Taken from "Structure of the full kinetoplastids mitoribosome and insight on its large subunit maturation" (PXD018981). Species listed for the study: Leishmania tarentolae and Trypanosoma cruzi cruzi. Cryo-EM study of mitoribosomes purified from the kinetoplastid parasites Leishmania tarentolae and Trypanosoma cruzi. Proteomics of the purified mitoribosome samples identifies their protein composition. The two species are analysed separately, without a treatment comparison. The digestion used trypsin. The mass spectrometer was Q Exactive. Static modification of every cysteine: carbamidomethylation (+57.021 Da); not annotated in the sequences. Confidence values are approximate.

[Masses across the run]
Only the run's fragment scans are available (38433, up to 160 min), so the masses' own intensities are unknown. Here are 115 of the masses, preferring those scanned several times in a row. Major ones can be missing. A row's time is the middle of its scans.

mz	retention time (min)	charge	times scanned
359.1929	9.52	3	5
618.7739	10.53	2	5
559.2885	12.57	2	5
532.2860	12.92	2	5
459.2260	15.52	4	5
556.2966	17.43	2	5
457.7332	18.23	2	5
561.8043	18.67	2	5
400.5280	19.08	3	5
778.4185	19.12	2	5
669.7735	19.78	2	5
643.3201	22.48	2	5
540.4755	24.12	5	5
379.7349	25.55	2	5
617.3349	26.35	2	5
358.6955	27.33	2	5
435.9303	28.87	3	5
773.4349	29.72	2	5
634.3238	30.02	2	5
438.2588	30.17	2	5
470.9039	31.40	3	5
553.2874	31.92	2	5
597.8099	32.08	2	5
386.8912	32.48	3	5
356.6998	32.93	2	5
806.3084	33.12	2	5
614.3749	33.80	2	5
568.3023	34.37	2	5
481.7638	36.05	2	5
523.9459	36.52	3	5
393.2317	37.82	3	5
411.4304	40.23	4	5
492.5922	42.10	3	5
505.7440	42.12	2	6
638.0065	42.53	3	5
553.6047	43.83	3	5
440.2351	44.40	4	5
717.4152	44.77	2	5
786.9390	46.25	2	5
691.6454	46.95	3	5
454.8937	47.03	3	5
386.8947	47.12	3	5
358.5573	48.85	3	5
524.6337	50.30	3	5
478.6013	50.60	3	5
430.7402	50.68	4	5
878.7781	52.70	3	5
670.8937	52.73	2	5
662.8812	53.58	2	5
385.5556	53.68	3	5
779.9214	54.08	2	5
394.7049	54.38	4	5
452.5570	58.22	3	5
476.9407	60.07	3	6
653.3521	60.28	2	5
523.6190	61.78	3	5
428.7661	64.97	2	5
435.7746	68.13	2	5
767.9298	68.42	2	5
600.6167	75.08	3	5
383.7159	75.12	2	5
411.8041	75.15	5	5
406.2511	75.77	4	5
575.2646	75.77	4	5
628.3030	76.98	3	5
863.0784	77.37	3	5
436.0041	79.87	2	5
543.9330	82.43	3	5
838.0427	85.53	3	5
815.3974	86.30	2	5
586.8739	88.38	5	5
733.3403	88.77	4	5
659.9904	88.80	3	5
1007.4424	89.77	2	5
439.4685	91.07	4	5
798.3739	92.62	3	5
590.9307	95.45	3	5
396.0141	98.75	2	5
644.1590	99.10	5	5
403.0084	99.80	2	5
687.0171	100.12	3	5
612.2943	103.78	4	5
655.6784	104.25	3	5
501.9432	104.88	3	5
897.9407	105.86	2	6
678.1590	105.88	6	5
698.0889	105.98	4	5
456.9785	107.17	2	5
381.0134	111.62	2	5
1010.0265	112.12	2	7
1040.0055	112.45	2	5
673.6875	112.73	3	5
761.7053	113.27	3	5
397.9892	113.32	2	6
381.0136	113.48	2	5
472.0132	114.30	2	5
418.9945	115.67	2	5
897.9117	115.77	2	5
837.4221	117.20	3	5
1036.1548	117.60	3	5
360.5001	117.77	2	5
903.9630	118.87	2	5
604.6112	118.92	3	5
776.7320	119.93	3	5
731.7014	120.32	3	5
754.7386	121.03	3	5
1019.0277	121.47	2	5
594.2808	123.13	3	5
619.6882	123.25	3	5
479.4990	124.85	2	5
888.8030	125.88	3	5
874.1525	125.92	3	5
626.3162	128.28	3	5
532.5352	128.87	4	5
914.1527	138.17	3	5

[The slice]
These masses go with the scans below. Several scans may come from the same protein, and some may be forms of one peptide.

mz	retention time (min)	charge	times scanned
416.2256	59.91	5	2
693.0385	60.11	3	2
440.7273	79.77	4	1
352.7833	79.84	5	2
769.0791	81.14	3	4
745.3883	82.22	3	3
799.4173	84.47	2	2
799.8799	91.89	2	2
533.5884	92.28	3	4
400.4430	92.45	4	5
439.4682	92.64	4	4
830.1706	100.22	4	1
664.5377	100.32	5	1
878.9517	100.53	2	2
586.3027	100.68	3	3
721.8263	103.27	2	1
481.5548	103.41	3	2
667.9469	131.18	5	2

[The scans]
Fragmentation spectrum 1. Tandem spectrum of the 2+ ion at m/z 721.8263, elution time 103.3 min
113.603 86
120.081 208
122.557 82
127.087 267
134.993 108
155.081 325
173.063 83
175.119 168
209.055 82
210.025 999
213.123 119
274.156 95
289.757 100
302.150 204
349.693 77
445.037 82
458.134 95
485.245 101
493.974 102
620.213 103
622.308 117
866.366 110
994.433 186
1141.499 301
Top hit: GPFFQEDHYFR (very high, 99%)
From: Uncharacterized protein (ECC02_004773, A0A7J6Y819, Trypanosoma cruzi)
Peak labels: 120.081 [imm(F)], 127.087 [a2+], 155.081 [b2+], 175.119 [y1+], 274.156 [a3+], 302.150 [b3+], 485.245 [y3+], 622.308 [y4+], 866.366 [y6+], 994.433 [y7+], 1141.499 [y8+]

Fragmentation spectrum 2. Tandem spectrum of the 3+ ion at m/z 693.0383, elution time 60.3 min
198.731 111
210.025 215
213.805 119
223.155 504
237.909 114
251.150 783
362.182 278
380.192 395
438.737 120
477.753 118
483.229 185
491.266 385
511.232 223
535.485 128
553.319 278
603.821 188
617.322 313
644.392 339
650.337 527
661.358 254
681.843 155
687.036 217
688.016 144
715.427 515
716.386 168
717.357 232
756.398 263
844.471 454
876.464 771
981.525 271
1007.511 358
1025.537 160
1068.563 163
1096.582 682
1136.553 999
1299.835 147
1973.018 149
Top hit: LNRDGTVPTAAHEAPLMRK (high, 90%)
From: Uncharacterized protein (ECC02_004773, A0A7J6Y819, Trypanosoma cruzi)
Peak labels: 477.753 [b9++], 491.266 [y8++], 603.821 [y11-H2O++], 617.322 [b12++], 644.392 [y5+], 661.358 [y12++], 681.843 [b13++], 687.036 [prec-H2O+++], 715.427 [y6+], 717.357 [b14++], 756.398 [b7+], 844.471 [y7+], 981.525 [y8+], 1007.511 [b10-H2O+], 1025.537 [b10+], 1096.582 [b11+]
Likely also present: HLEMPPEHQLR, 2+, precursor 693.85. Ions: 251.150 [b2+], 380.192 [b3+], 511.232 [b4+], 553.319 [y4+], 876.464 [y7+], 1136.553 [y9+]

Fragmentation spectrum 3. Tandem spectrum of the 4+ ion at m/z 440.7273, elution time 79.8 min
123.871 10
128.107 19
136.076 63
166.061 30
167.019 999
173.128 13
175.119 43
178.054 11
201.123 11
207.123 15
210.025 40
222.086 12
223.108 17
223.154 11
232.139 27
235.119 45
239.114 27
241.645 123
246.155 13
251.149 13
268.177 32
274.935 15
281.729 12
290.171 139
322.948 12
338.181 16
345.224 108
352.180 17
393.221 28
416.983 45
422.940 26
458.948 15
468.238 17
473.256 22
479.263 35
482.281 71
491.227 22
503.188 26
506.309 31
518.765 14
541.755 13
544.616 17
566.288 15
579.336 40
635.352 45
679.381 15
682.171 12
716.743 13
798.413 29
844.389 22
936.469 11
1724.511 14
Top hit: VTHDLLHSYDPHIGR (very high, 99%)
From: Uncharacterized protein (ECC02_004773, A0A7J6Y819, Trypanosoma cruzi)
Peak labels: 136.076 [imm(Y)], 173.128 [a2+], 175.119 [y1+], 201.123 [b2+], 232.139 [y2+], 241.645 [y4++], 290.171 [y5++], 338.181 [b3+], 345.224 [y3+], 479.263 [HDLL internal], 482.281 [y4+], 503.188 [HSYD internal], 566.288 [b5+], 579.336 [y5+], 679.381 [b6+], 798.413 [b7-H2O+]

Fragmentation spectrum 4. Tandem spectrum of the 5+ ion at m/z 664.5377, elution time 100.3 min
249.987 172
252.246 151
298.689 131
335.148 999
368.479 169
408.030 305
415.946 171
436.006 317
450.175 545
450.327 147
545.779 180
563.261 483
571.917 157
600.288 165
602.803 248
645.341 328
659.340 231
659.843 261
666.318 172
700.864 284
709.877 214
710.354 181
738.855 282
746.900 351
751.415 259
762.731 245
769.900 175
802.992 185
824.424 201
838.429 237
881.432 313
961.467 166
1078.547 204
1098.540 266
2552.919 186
Top hit: LDKPAVVDHDNITVEDPNRVGLNAATLDCR picked at isotope +1 (high, 85%); anything else (very low, 15%)
From: Uncharacterized protein (ECC02_004773, A0A7J6Y819, Trypanosoma cruzi)
Peak labels: 335.148 [y2+], 450.175 [y3+], 545.779 [b10++], 563.261 [y4+], 602.803 [b11++], 659.340 [b12++], 659.843 [b12++ M+1], 700.864 [b13-H2O++], 710.354 [b19+++], 769.900 [y14-H2O++], 881.432 [b16++]

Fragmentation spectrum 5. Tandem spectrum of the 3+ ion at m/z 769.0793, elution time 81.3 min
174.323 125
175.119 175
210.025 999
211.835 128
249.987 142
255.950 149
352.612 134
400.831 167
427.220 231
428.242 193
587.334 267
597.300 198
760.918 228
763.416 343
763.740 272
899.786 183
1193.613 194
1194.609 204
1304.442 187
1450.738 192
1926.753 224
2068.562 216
Top hit: SLRLNRDGTVPTAAHEAPLMR (high, 90%)
From: Uncharacterized protein (ECC02_004773, A0A7J6Y819, Trypanosoma cruzi)
Peak labels: 175.119 [y1+], 427.220 [y7++], 428.242 [b7++], 587.334 [y5+], 597.300 [y11++], 763.416 [prec-NH3+++], 1193.613 [y11+], 1194.609 [y11+ M+1], 1450.738 [y14+]

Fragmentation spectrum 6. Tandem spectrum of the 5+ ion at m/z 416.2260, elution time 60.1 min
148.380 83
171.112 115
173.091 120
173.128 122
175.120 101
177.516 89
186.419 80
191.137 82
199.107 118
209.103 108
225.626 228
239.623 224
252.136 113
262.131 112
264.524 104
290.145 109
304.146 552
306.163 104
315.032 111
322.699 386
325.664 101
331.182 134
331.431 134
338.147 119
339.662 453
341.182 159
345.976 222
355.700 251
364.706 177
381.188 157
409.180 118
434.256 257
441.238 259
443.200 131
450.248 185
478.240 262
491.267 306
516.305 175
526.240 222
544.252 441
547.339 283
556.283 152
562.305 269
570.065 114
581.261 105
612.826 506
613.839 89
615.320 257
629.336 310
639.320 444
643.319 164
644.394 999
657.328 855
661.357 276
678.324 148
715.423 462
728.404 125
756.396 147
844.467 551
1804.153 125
The same neutral mass as scan 2, in a different charge state and at about the same time. Recurring here: that scan's b7+, y5+, y6+, y7+, y8++ and y12++.
Top hit: LNRDGTVPTAAHEAPLMRK (very high, 99%)
From: Uncharacterized protein (ECC02_004773, A0A7J6Y819, Trypanosoma cruzi)
Peak labels: 171.112 [PT-CO internal], 173.091 [TA internal], 199.107 [PT internal], 209.103 [AH internal], 322.699 [y5++], 338.147 [AHE internal], 341.182 [PTAA internal], 381.188 [TAAH internal], 409.180 [AAHE internal], 434.256 [y3+], 441.238 [y12+++], 443.200 [NRDG internal], 478.240 [PTAAH internal], 491.267 [y8++], 547.339 [y4+], 556.283 [b5+], 562.305 [y10++], 612.826 [y11++], 629.336 [a6+], 639.320 [b6-H2O+], 644.394 [y5+], 657.328 [b6+], 661.357 [y12++], 715.423 [y6+], 728.404 [a7+], 756.396 [b7+], 844.467 [y7+]

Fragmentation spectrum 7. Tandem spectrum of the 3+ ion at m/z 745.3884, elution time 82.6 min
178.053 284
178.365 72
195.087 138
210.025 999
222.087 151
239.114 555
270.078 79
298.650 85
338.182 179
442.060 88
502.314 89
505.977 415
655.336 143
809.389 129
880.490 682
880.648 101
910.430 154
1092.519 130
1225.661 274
Top hit: THVLEDNTVTMIPKHELEK (high, 90%)
From: Uncharacterized protein (ECC02_004773, A0A7J6Y819, Trypanosoma cruzi)
Peak labels: 239.114 [b2+], 338.182 [b3+], 655.336 [y5+], 809.389 [b7+], 880.490 [y7+], 910.430 [b8+], 1225.661 [y10+]

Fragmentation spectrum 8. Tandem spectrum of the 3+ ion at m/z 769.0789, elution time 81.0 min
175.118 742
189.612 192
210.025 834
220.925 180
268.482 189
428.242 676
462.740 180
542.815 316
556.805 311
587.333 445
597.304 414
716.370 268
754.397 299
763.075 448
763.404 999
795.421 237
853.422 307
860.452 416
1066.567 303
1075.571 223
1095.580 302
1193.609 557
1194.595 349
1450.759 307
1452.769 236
Same precursor as scan 5 and at about the same time. The peaks in common include that scan's b7++, y1+, y5+, y11+, y11++ and y14+.
Top hit: SLRLNRDGTVPTAAHEAPLMR (high, 90%)
From: Uncharacterized protein (ECC02_004773, A0A7J6Y819, Trypanosoma cruzi)
Peak labels: 175.118 [y1+], 428.242 [b7++], 462.740 [y8++], 556.805 [b10++], 587.333 [y5+], 597.304 [y11++], 716.370 [y6+], 763.075 [prec-H2O+++], 763.404 [prec-NH3+++], 795.421 [b15++], 853.422 [y7+], 1095.580 [b10-NH3+], 1193.609 [y11+], 1450.759 [y14+], 1452.769 [b14+]

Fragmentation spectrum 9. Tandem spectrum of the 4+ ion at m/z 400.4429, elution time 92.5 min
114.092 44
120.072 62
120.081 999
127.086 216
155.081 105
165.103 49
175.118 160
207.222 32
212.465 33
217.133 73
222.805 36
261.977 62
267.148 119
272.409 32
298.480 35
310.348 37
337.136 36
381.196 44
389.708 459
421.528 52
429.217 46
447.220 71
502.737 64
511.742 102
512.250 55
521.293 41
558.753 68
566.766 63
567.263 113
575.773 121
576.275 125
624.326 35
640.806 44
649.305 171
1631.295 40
Top hit: GPFFQEDHYFRR (very high, 99%)
From: Uncharacterized protein (ECC02_004773, A0A7J6Y819, Trypanosoma cruzi)
Peak labels: 120.081 [imm(F)], 127.086 [a2+], 155.081 [b2+], 175.118 [y1+], 298.480 [y6+++], 381.196 [y5-NH3++], 389.708 [y5++], 447.220 [y6++], 502.737 [y7-H2O++], 511.742 [y7++], 566.766 [y8-H2O++], 567.263 [y8-NH3++], 575.773 [y8++], 576.275 [y8++ M+1], 624.326 [y4-NH3+], 649.305 [y9++]

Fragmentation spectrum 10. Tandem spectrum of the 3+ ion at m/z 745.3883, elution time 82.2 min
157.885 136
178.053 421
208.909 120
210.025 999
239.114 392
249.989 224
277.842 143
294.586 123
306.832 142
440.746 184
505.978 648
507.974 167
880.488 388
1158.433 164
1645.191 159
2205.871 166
Top hit: THVLEDNTVTMIPKHELEK (low, 60%); anything else (low, 40%)
From: Uncharacterized protein (ECC02_004773, A0A7J6Y819, Trypanosoma cruzi), if the peptide is right
Peak labels: 239.114 [b2+], 440.746 [y7++], 880.488 [y7+]

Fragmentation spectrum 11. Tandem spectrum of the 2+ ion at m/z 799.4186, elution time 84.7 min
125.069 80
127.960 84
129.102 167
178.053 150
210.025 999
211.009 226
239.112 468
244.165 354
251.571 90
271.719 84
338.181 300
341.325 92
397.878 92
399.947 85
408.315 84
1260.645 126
Compared with scan 7, the neutral mass is about 636.32 Da lighter. Shared peaks include that scan's b2+ and b3+. Moved by the same mass: that scan's y7+ to 244.165 (y2+ here).
Top hit: THVLEDNTVTMIPK (low, 60%); anything else (low, 40%)
From: Uncharacterized protein (ECC02_004773, A0A7J6Y819, Trypanosoma cruzi), if the peptide is right
Peak labels: 129.102 [y1-H2O+], 239.112 [b2+], 244.165 [y2+], 338.181 [b3+], 1260.645 [y11+]

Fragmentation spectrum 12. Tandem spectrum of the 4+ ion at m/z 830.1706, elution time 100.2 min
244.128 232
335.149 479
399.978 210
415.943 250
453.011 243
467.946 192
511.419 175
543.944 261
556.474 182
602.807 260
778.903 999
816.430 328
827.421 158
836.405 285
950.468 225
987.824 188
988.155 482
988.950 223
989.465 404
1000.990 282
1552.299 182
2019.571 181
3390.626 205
Top hit: LDKPAVVDHDNITVEDPNRVGLNAATLDCR (low, 60%); anything else (low, 40%)
From: Uncharacterized protein (ECC02_004773, A0A7J6Y819, Trypanosoma cruzi), if the peptide is right
Peak labels: 244.128 [DK internal], 335.149 [y2+], 602.807 [b11++], 778.903 [y14++], 827.421 [y15-H2O++], 836.405 [y15++], 950.468 [y17++], 987.824 [y27+++], 988.155 [y27+++ M+1], 1000.990 [y18++]

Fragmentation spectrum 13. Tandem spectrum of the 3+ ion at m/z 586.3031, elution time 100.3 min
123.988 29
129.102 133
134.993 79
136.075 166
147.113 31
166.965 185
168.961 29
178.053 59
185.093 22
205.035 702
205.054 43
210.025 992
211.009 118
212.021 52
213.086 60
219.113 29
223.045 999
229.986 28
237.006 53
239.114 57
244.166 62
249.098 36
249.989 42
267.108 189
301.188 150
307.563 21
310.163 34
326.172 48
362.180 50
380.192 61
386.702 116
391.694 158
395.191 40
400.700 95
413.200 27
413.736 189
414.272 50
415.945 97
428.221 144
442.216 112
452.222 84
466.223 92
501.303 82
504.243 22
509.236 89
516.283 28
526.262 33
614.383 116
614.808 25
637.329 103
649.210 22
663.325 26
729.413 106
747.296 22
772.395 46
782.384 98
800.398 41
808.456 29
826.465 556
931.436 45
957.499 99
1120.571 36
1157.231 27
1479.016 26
Top hit: HELEKYMPDISIGPK (very high, 99%)
From: Uncharacterized protein (ECC02_004773, A0A7J6Y819, Trypanosoma cruzi)
Peak labels: 129.102 [y1-H2O+], 136.075 [imm(Y)], 147.113 [y1+], 239.114 [a2+], 244.166 [y2+], 249.098 [b2-H2O+], 267.108 [b2+], 301.188 [y3+], 310.163 [b5-H2O++], 326.172 [PDI internal], 362.180 [b3-H2O+], 380.192 [b3+], 391.694 [b6-H2O++], 400.700 [b6++], 413.200 [PDIS internal], 413.736 [y8++], 414.272 [y4+], 466.223 [b7++], 501.303 [y5+], 509.236 [b4+], 614.383 [y6+], 637.329 [b5+], 729.413 [y7+], 772.395 [a6+], 782.384 [b6-H2O+], 800.398 [b6+], 808.456 [y8-H2O+], 826.465 [y8+], 931.436 [b7+], 957.499 [y9+], 1120.571 [y10+]

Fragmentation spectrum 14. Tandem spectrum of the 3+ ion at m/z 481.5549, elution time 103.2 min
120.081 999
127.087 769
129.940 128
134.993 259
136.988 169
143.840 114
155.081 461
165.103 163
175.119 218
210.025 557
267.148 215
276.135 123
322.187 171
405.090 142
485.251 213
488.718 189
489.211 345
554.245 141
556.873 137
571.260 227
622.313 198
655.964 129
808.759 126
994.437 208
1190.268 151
The same neutral mass as scan 1, at another charge and at about the same time. Recurring here: that scan's b2+, y1+, y3+, y4+ and y7+.
Top hit: GPFFQEDHYFR (very high, 99%)
From: Uncharacterized protein (ECC02_004773, A0A7J6Y819, Trypanosoma cruzi)
Peak labels: 120.081 [imm(F)], 127.087 [a2+], 155.081 [b2+], 175.119 [y1+], 276.135 [FQ internal], 322.187 [y2+], 485.251 [y3+], 488.718 [y7-H2O++], 489.211 [y7-NH3++], 571.260 [y8++], 622.313 [y4+], 994.437 [y7+]

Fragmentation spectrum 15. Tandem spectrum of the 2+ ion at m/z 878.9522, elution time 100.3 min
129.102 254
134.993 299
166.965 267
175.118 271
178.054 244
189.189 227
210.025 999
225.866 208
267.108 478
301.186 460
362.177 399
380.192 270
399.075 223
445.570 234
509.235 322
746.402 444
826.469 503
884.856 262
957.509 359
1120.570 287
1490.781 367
Same neutral mass as scan 13, in a different charge state and at about the same time. The peaks in common include that scan's b2+, b3+, b4+, y3+, y8+, y9+ and y10+.
Top hit: HELEKYMPDISIGPK (very high, 99%)
From: Uncharacterized protein (ECC02_004773, A0A7J6Y819, Trypanosoma cruzi)
Peak labels: 129.102 [y1-H2O+], 267.108 [b2+], 301.186 [y3+], 362.177 [b3-H2O+], 380.192 [b3+], 509.235 [b4+], 826.469 [y8+], 957.509 [y9+], 1120.570 [y10+], 1490.781 [y13+]

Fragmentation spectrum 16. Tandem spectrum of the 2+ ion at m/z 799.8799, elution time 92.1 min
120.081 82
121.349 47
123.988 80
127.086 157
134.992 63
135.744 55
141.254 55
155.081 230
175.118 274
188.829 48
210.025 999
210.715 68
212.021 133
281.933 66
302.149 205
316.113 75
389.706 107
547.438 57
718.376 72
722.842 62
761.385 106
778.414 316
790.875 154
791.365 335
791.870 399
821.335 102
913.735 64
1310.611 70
Relative to scan 14, the neutral mass is about 156.10 Da heavier. Shared peaks include scan 14's b2+ and y1+. Moved by the same mass: scan 14's y4+ to 778.414 (y5+ here).
Top hit: GPFFQEDHYFRR (high, 90%)
From: Uncharacterized protein (ECC02_004773, A0A7J6Y819, Trypanosoma cruzi)
Peak labels: 120.081 [imm(F)], 127.086 [a2+], 155.081 [b2+], 175.118 [y1+], 302.149 [b3+], 722.842 [y10++], 761.385 [y5-NH3+], 778.414 [y5+], 790.875 [prec-H2O++], 791.365 [prec-NH3++], 791.870 [prec-NH3++ M+1], 821.335 [b7+]

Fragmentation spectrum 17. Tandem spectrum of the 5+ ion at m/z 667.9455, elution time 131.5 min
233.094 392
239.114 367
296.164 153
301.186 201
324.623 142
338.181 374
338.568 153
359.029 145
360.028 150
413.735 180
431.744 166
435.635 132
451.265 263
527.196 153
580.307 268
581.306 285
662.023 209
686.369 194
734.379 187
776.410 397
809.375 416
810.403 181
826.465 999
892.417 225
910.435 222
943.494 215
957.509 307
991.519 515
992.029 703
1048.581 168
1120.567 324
Compared with scan 7, the neutral mass is about 1101.55 Da heavier. Recurring here: scan 7's b2+, b3+, b7+ and b8+.
Top hit: THVLEDNTVTMIPKHELEKYMPDISIGPK (high, 90%)
From: Uncharacterized protein (ECC02_004773, A0A7J6Y819, Trypanosoma cruzi)
Peak labels: 233.094 [TM internal], 239.114 [b2+], 301.186 [y3+], 338.181 [b3+], 413.735 [y8++], 451.265 [b4+], 580.307 [b5+], 734.379 [PKHELE internal], 776.410 [y20+++], 809.375 [b7+], 826.465 [y8+], 892.417 [b8-H2O+], 910.435 [b8+], 957.509 [y9+], 991.519 [y17++], 1120.567 [y10+]

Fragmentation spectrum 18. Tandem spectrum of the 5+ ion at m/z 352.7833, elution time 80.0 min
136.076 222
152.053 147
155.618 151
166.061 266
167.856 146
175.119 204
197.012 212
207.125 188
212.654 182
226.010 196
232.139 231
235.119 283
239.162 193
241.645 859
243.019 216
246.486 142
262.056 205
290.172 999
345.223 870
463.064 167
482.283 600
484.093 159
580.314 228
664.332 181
The same neutral mass as scan 3, in a different charge state and at about the same time. Shared peaks include that scan's y1+, y2+, y3+, y4+, y4++ and y5++.
Top hit: VTHDLLHSYDPHIGR (high, 90%)
From: Uncharacterized protein (ECC02_004773, A0A7J6Y819, Trypanosoma cruzi)
Peak labels: 136.076 [imm(Y)], 175.119 [y1+], 207.125 [PH-CO internal], 232.139 [y2+], 235.119 [PH internal], 241.645 [y4++], 290.172 [y5++], 345.223 [y3+], 482.283 [y4+]

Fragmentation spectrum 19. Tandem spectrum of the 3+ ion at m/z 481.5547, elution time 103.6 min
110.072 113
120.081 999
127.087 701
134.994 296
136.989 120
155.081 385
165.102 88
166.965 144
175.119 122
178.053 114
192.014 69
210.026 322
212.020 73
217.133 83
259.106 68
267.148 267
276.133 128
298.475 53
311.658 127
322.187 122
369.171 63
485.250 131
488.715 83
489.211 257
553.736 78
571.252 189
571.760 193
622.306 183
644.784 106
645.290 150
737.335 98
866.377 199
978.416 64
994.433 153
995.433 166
The same precursor as scan 14 and at about the same time. The peaks in common include that scan's b2+, y1+, y2+, y3+, y4+, y7+ and y8++.
Top hit: GPFFQEDHYFR (very high, 99%)
From: Uncharacterized protein (ECC02_004773, A0A7J6Y819, Trypanosoma cruzi)
Peak labels: 110.072 [imm(H)], 120.081 [imm(F)], 127.087 [a2+], 155.081 [b2+], 175.119 [y1+], 276.133 [FQ internal], 311.658 [y4++], 322.187 [y2+], 369.171 [y5++], 485.250 [y3+], 488.715 [y7-H2O++], 489.211 [y7-NH3++], 571.252 [y8++], 622.306 [y4+], 644.784 [y9++], 645.290 [y9++ M+1], 737.335 [y5+], 866.377 [y6+], 994.433 [y7+], 995.433 [y7+ M+1]

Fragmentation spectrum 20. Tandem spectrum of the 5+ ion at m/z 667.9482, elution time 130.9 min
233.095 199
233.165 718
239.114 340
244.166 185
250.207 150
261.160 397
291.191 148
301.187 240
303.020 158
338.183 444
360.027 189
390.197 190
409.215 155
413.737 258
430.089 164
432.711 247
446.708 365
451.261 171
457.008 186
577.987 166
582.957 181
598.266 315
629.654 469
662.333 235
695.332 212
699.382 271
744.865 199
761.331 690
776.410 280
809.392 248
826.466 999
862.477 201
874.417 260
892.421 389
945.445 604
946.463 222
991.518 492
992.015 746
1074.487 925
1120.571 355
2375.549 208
The same precursor as scan 17. Shared peaks include scan 17's b2+, b3+, y3+, y8+, y8++, y10+, y17++ and y20+++.
Top hit: THVLEDNTVTMIPKHELEKYMPDISIGPK (high, 90%)
From: Uncharacterized protein (ECC02_004773, A0A7J6Y819, Trypanosoma cruzi)
Peak labels: 239.114 [b2+], 244.166 [y2+], 301.187 [y3+], 338.183 [b3+], 413.737 [y8++], 446.708 [b8-H2O++], 695.332 [b6+], 776.410 [y20+++], 826.466 [y8+], 892.421 [b8-H2O+], 991.518 [y17++], 992.015 [y17++ M+1], 1120.571 [y10+]

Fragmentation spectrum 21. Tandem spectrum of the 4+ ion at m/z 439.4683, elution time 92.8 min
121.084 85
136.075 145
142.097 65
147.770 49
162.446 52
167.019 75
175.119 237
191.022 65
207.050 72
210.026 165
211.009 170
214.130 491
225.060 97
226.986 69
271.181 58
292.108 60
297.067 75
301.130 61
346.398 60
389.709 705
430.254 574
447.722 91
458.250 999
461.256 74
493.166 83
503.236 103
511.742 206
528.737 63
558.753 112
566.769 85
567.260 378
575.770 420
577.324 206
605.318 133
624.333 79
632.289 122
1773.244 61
Relative to scan 9, this peptide measures about 156.10 Da heavier. Shared peaks include scan 9's y1+, y5++, y7++ and y8++.
Top hit: RGPFFQEDHYFRR (very high, 99%)
From: Uncharacterized protein (ECC02_004773, A0A7J6Y819, Trypanosoma cruzi)
Peak labels: 136.075 [imm(Y)], 175.119 [y1+], 214.130 [b2+], 301.130 [HY internal], 389.709 [y5++], 430.254 [a4+], 458.250 [b4+], 461.256 [y3-NH3+], 511.742 [y7++], 566.769 [y8-H2O++], 567.260 [y8-NH3++], 575.770 [y8++], 577.324 [a5+], 605.318 [b5+]

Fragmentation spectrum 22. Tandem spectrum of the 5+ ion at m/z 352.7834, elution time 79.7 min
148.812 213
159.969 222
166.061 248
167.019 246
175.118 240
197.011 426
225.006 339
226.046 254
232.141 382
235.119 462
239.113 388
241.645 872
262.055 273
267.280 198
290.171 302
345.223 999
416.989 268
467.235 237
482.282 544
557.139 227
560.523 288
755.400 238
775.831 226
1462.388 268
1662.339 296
The same precursor as scan 18 and at about the same time. Recurring here: that scan's y1+, y2+, y3+, y4+, y4++ and y5++.
Top hit: VTHDLLHSYDPHIGR (high, 90%)
From: Uncharacterized protein (ECC02_004773, A0A7J6Y819, Trypanosoma cruzi)
Peak labels: 175.118 [y1+], 232.141 [y2+], 241.645 [y4++], 290.171 [y5++], 345.223 [y3+], 482.282 [y4+]

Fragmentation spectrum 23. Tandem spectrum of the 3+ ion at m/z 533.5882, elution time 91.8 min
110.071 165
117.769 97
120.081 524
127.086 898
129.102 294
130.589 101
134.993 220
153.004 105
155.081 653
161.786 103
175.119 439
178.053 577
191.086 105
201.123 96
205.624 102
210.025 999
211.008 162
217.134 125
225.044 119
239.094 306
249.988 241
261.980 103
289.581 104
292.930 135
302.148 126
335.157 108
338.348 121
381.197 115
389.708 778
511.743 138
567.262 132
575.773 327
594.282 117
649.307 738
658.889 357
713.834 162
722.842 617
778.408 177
The same neutral mass as scan 9, in a different charge state. Recurring here: scan 9's b2+, y1+, y5++, y7++, y8++ and y9++.
Top hit: GPFFQEDHYFRR (very high, 99%)
From: Uncharacterized protein (ECC02_004773, A0A7J6Y819, Trypanosoma cruzi)
Peak labels: 110.071 [imm(H)], 120.081 [imm(F)], 127.086 [a2+], 155.081 [b2+], 175.119 [y1+], 302.148 [b3+], 381.197 [y5-NH3++], 389.708 [y5++], 511.743 [y7++], 567.262 [y8-NH3++], 575.773 [y8++], 649.307 [y9++], 713.834 [y10-H2O++], 722.842 [y10++], 778.408 [y5+]

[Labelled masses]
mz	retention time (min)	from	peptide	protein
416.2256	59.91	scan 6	LNRDGTVPTAAHEAPLMRK	Uncharacterized protein (A0A7J6Y819)
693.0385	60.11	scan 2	LNRDGTVPTAAHEAPLMRK	Uncharacterized protein (A0A7J6Y819)
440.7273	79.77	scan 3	VTHDLLHSYDPHIGR	Uncharacterized protein (A0A7J6Y819)
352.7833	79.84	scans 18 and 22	VTHDLLHSYDPHIGR	Uncharacterized protein (A0A7J6Y819)
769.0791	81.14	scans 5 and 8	SLRLNRDGTVPTAAHEAPLMR	Uncharacterized protein (A0A7J6Y819)
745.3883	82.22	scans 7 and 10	THVLEDNTVTMIPKHELEK	Uncharacterized protein (A0A7J6Y819)
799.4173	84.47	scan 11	THVLEDNTVTMIPK (uncertain)	Uncharacterized protein (A0A7J6Y819), if the peptide is right
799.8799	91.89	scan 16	GPFFQEDHYFRR	Uncharacterized protein (A0A7J6Y819)
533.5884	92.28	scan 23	GPFFQEDHYFRR	Uncharacterized protein (A0A7J6Y819)
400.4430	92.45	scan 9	GPFFQEDHYFRR	Uncharacterized protein (A0A7J6Y819)
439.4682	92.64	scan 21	RGPFFQEDHYFRR	Uncharacterized protein (A0A7J6Y819)
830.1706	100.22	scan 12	LDKPAVVDHDNITVEDPNRVGLNAATLDCR (uncertain)	Uncharacterized protein (A0A7J6Y819), if the peptide is right
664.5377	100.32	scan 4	LDKPAVVDHDNITVEDPNRVGLNAATLDCR picked at isotope +1	Uncharacterized protein (A0A7J6Y819)
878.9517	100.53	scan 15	HELEKYMPDISIGPK	Uncharacterized protein (A0A7J6Y819)
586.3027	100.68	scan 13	HELEKYMPDISIGPK	Uncharacterized protein (A0A7J6Y819)
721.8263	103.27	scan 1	GPFFQEDHYFR	Uncharacterized protein (A0A7J6Y819)
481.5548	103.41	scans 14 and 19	GPFFQEDHYFR	Uncharacterized protein (A0A7J6Y819)
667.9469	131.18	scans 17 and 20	THVLEDNTVTMIPKHELEKYMPDISIGPK	Uncharacterized protein (A0A7J6Y819)

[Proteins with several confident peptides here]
- Scans 1, 2, 3, 4, 5, 6, 7, 8, 9, 13, 14, 15, 16, 17, 18, 19, 20, 21, 22 and 23: 10 peptides of Uncharacterized protein (ECC02_004773, A0A7J6Y819, Trypanosoma cruzi). These scans cover residues 72-100, 117-161 and 170-204 of its 678 residues. Scans 10, 11 and 12 may belong here too.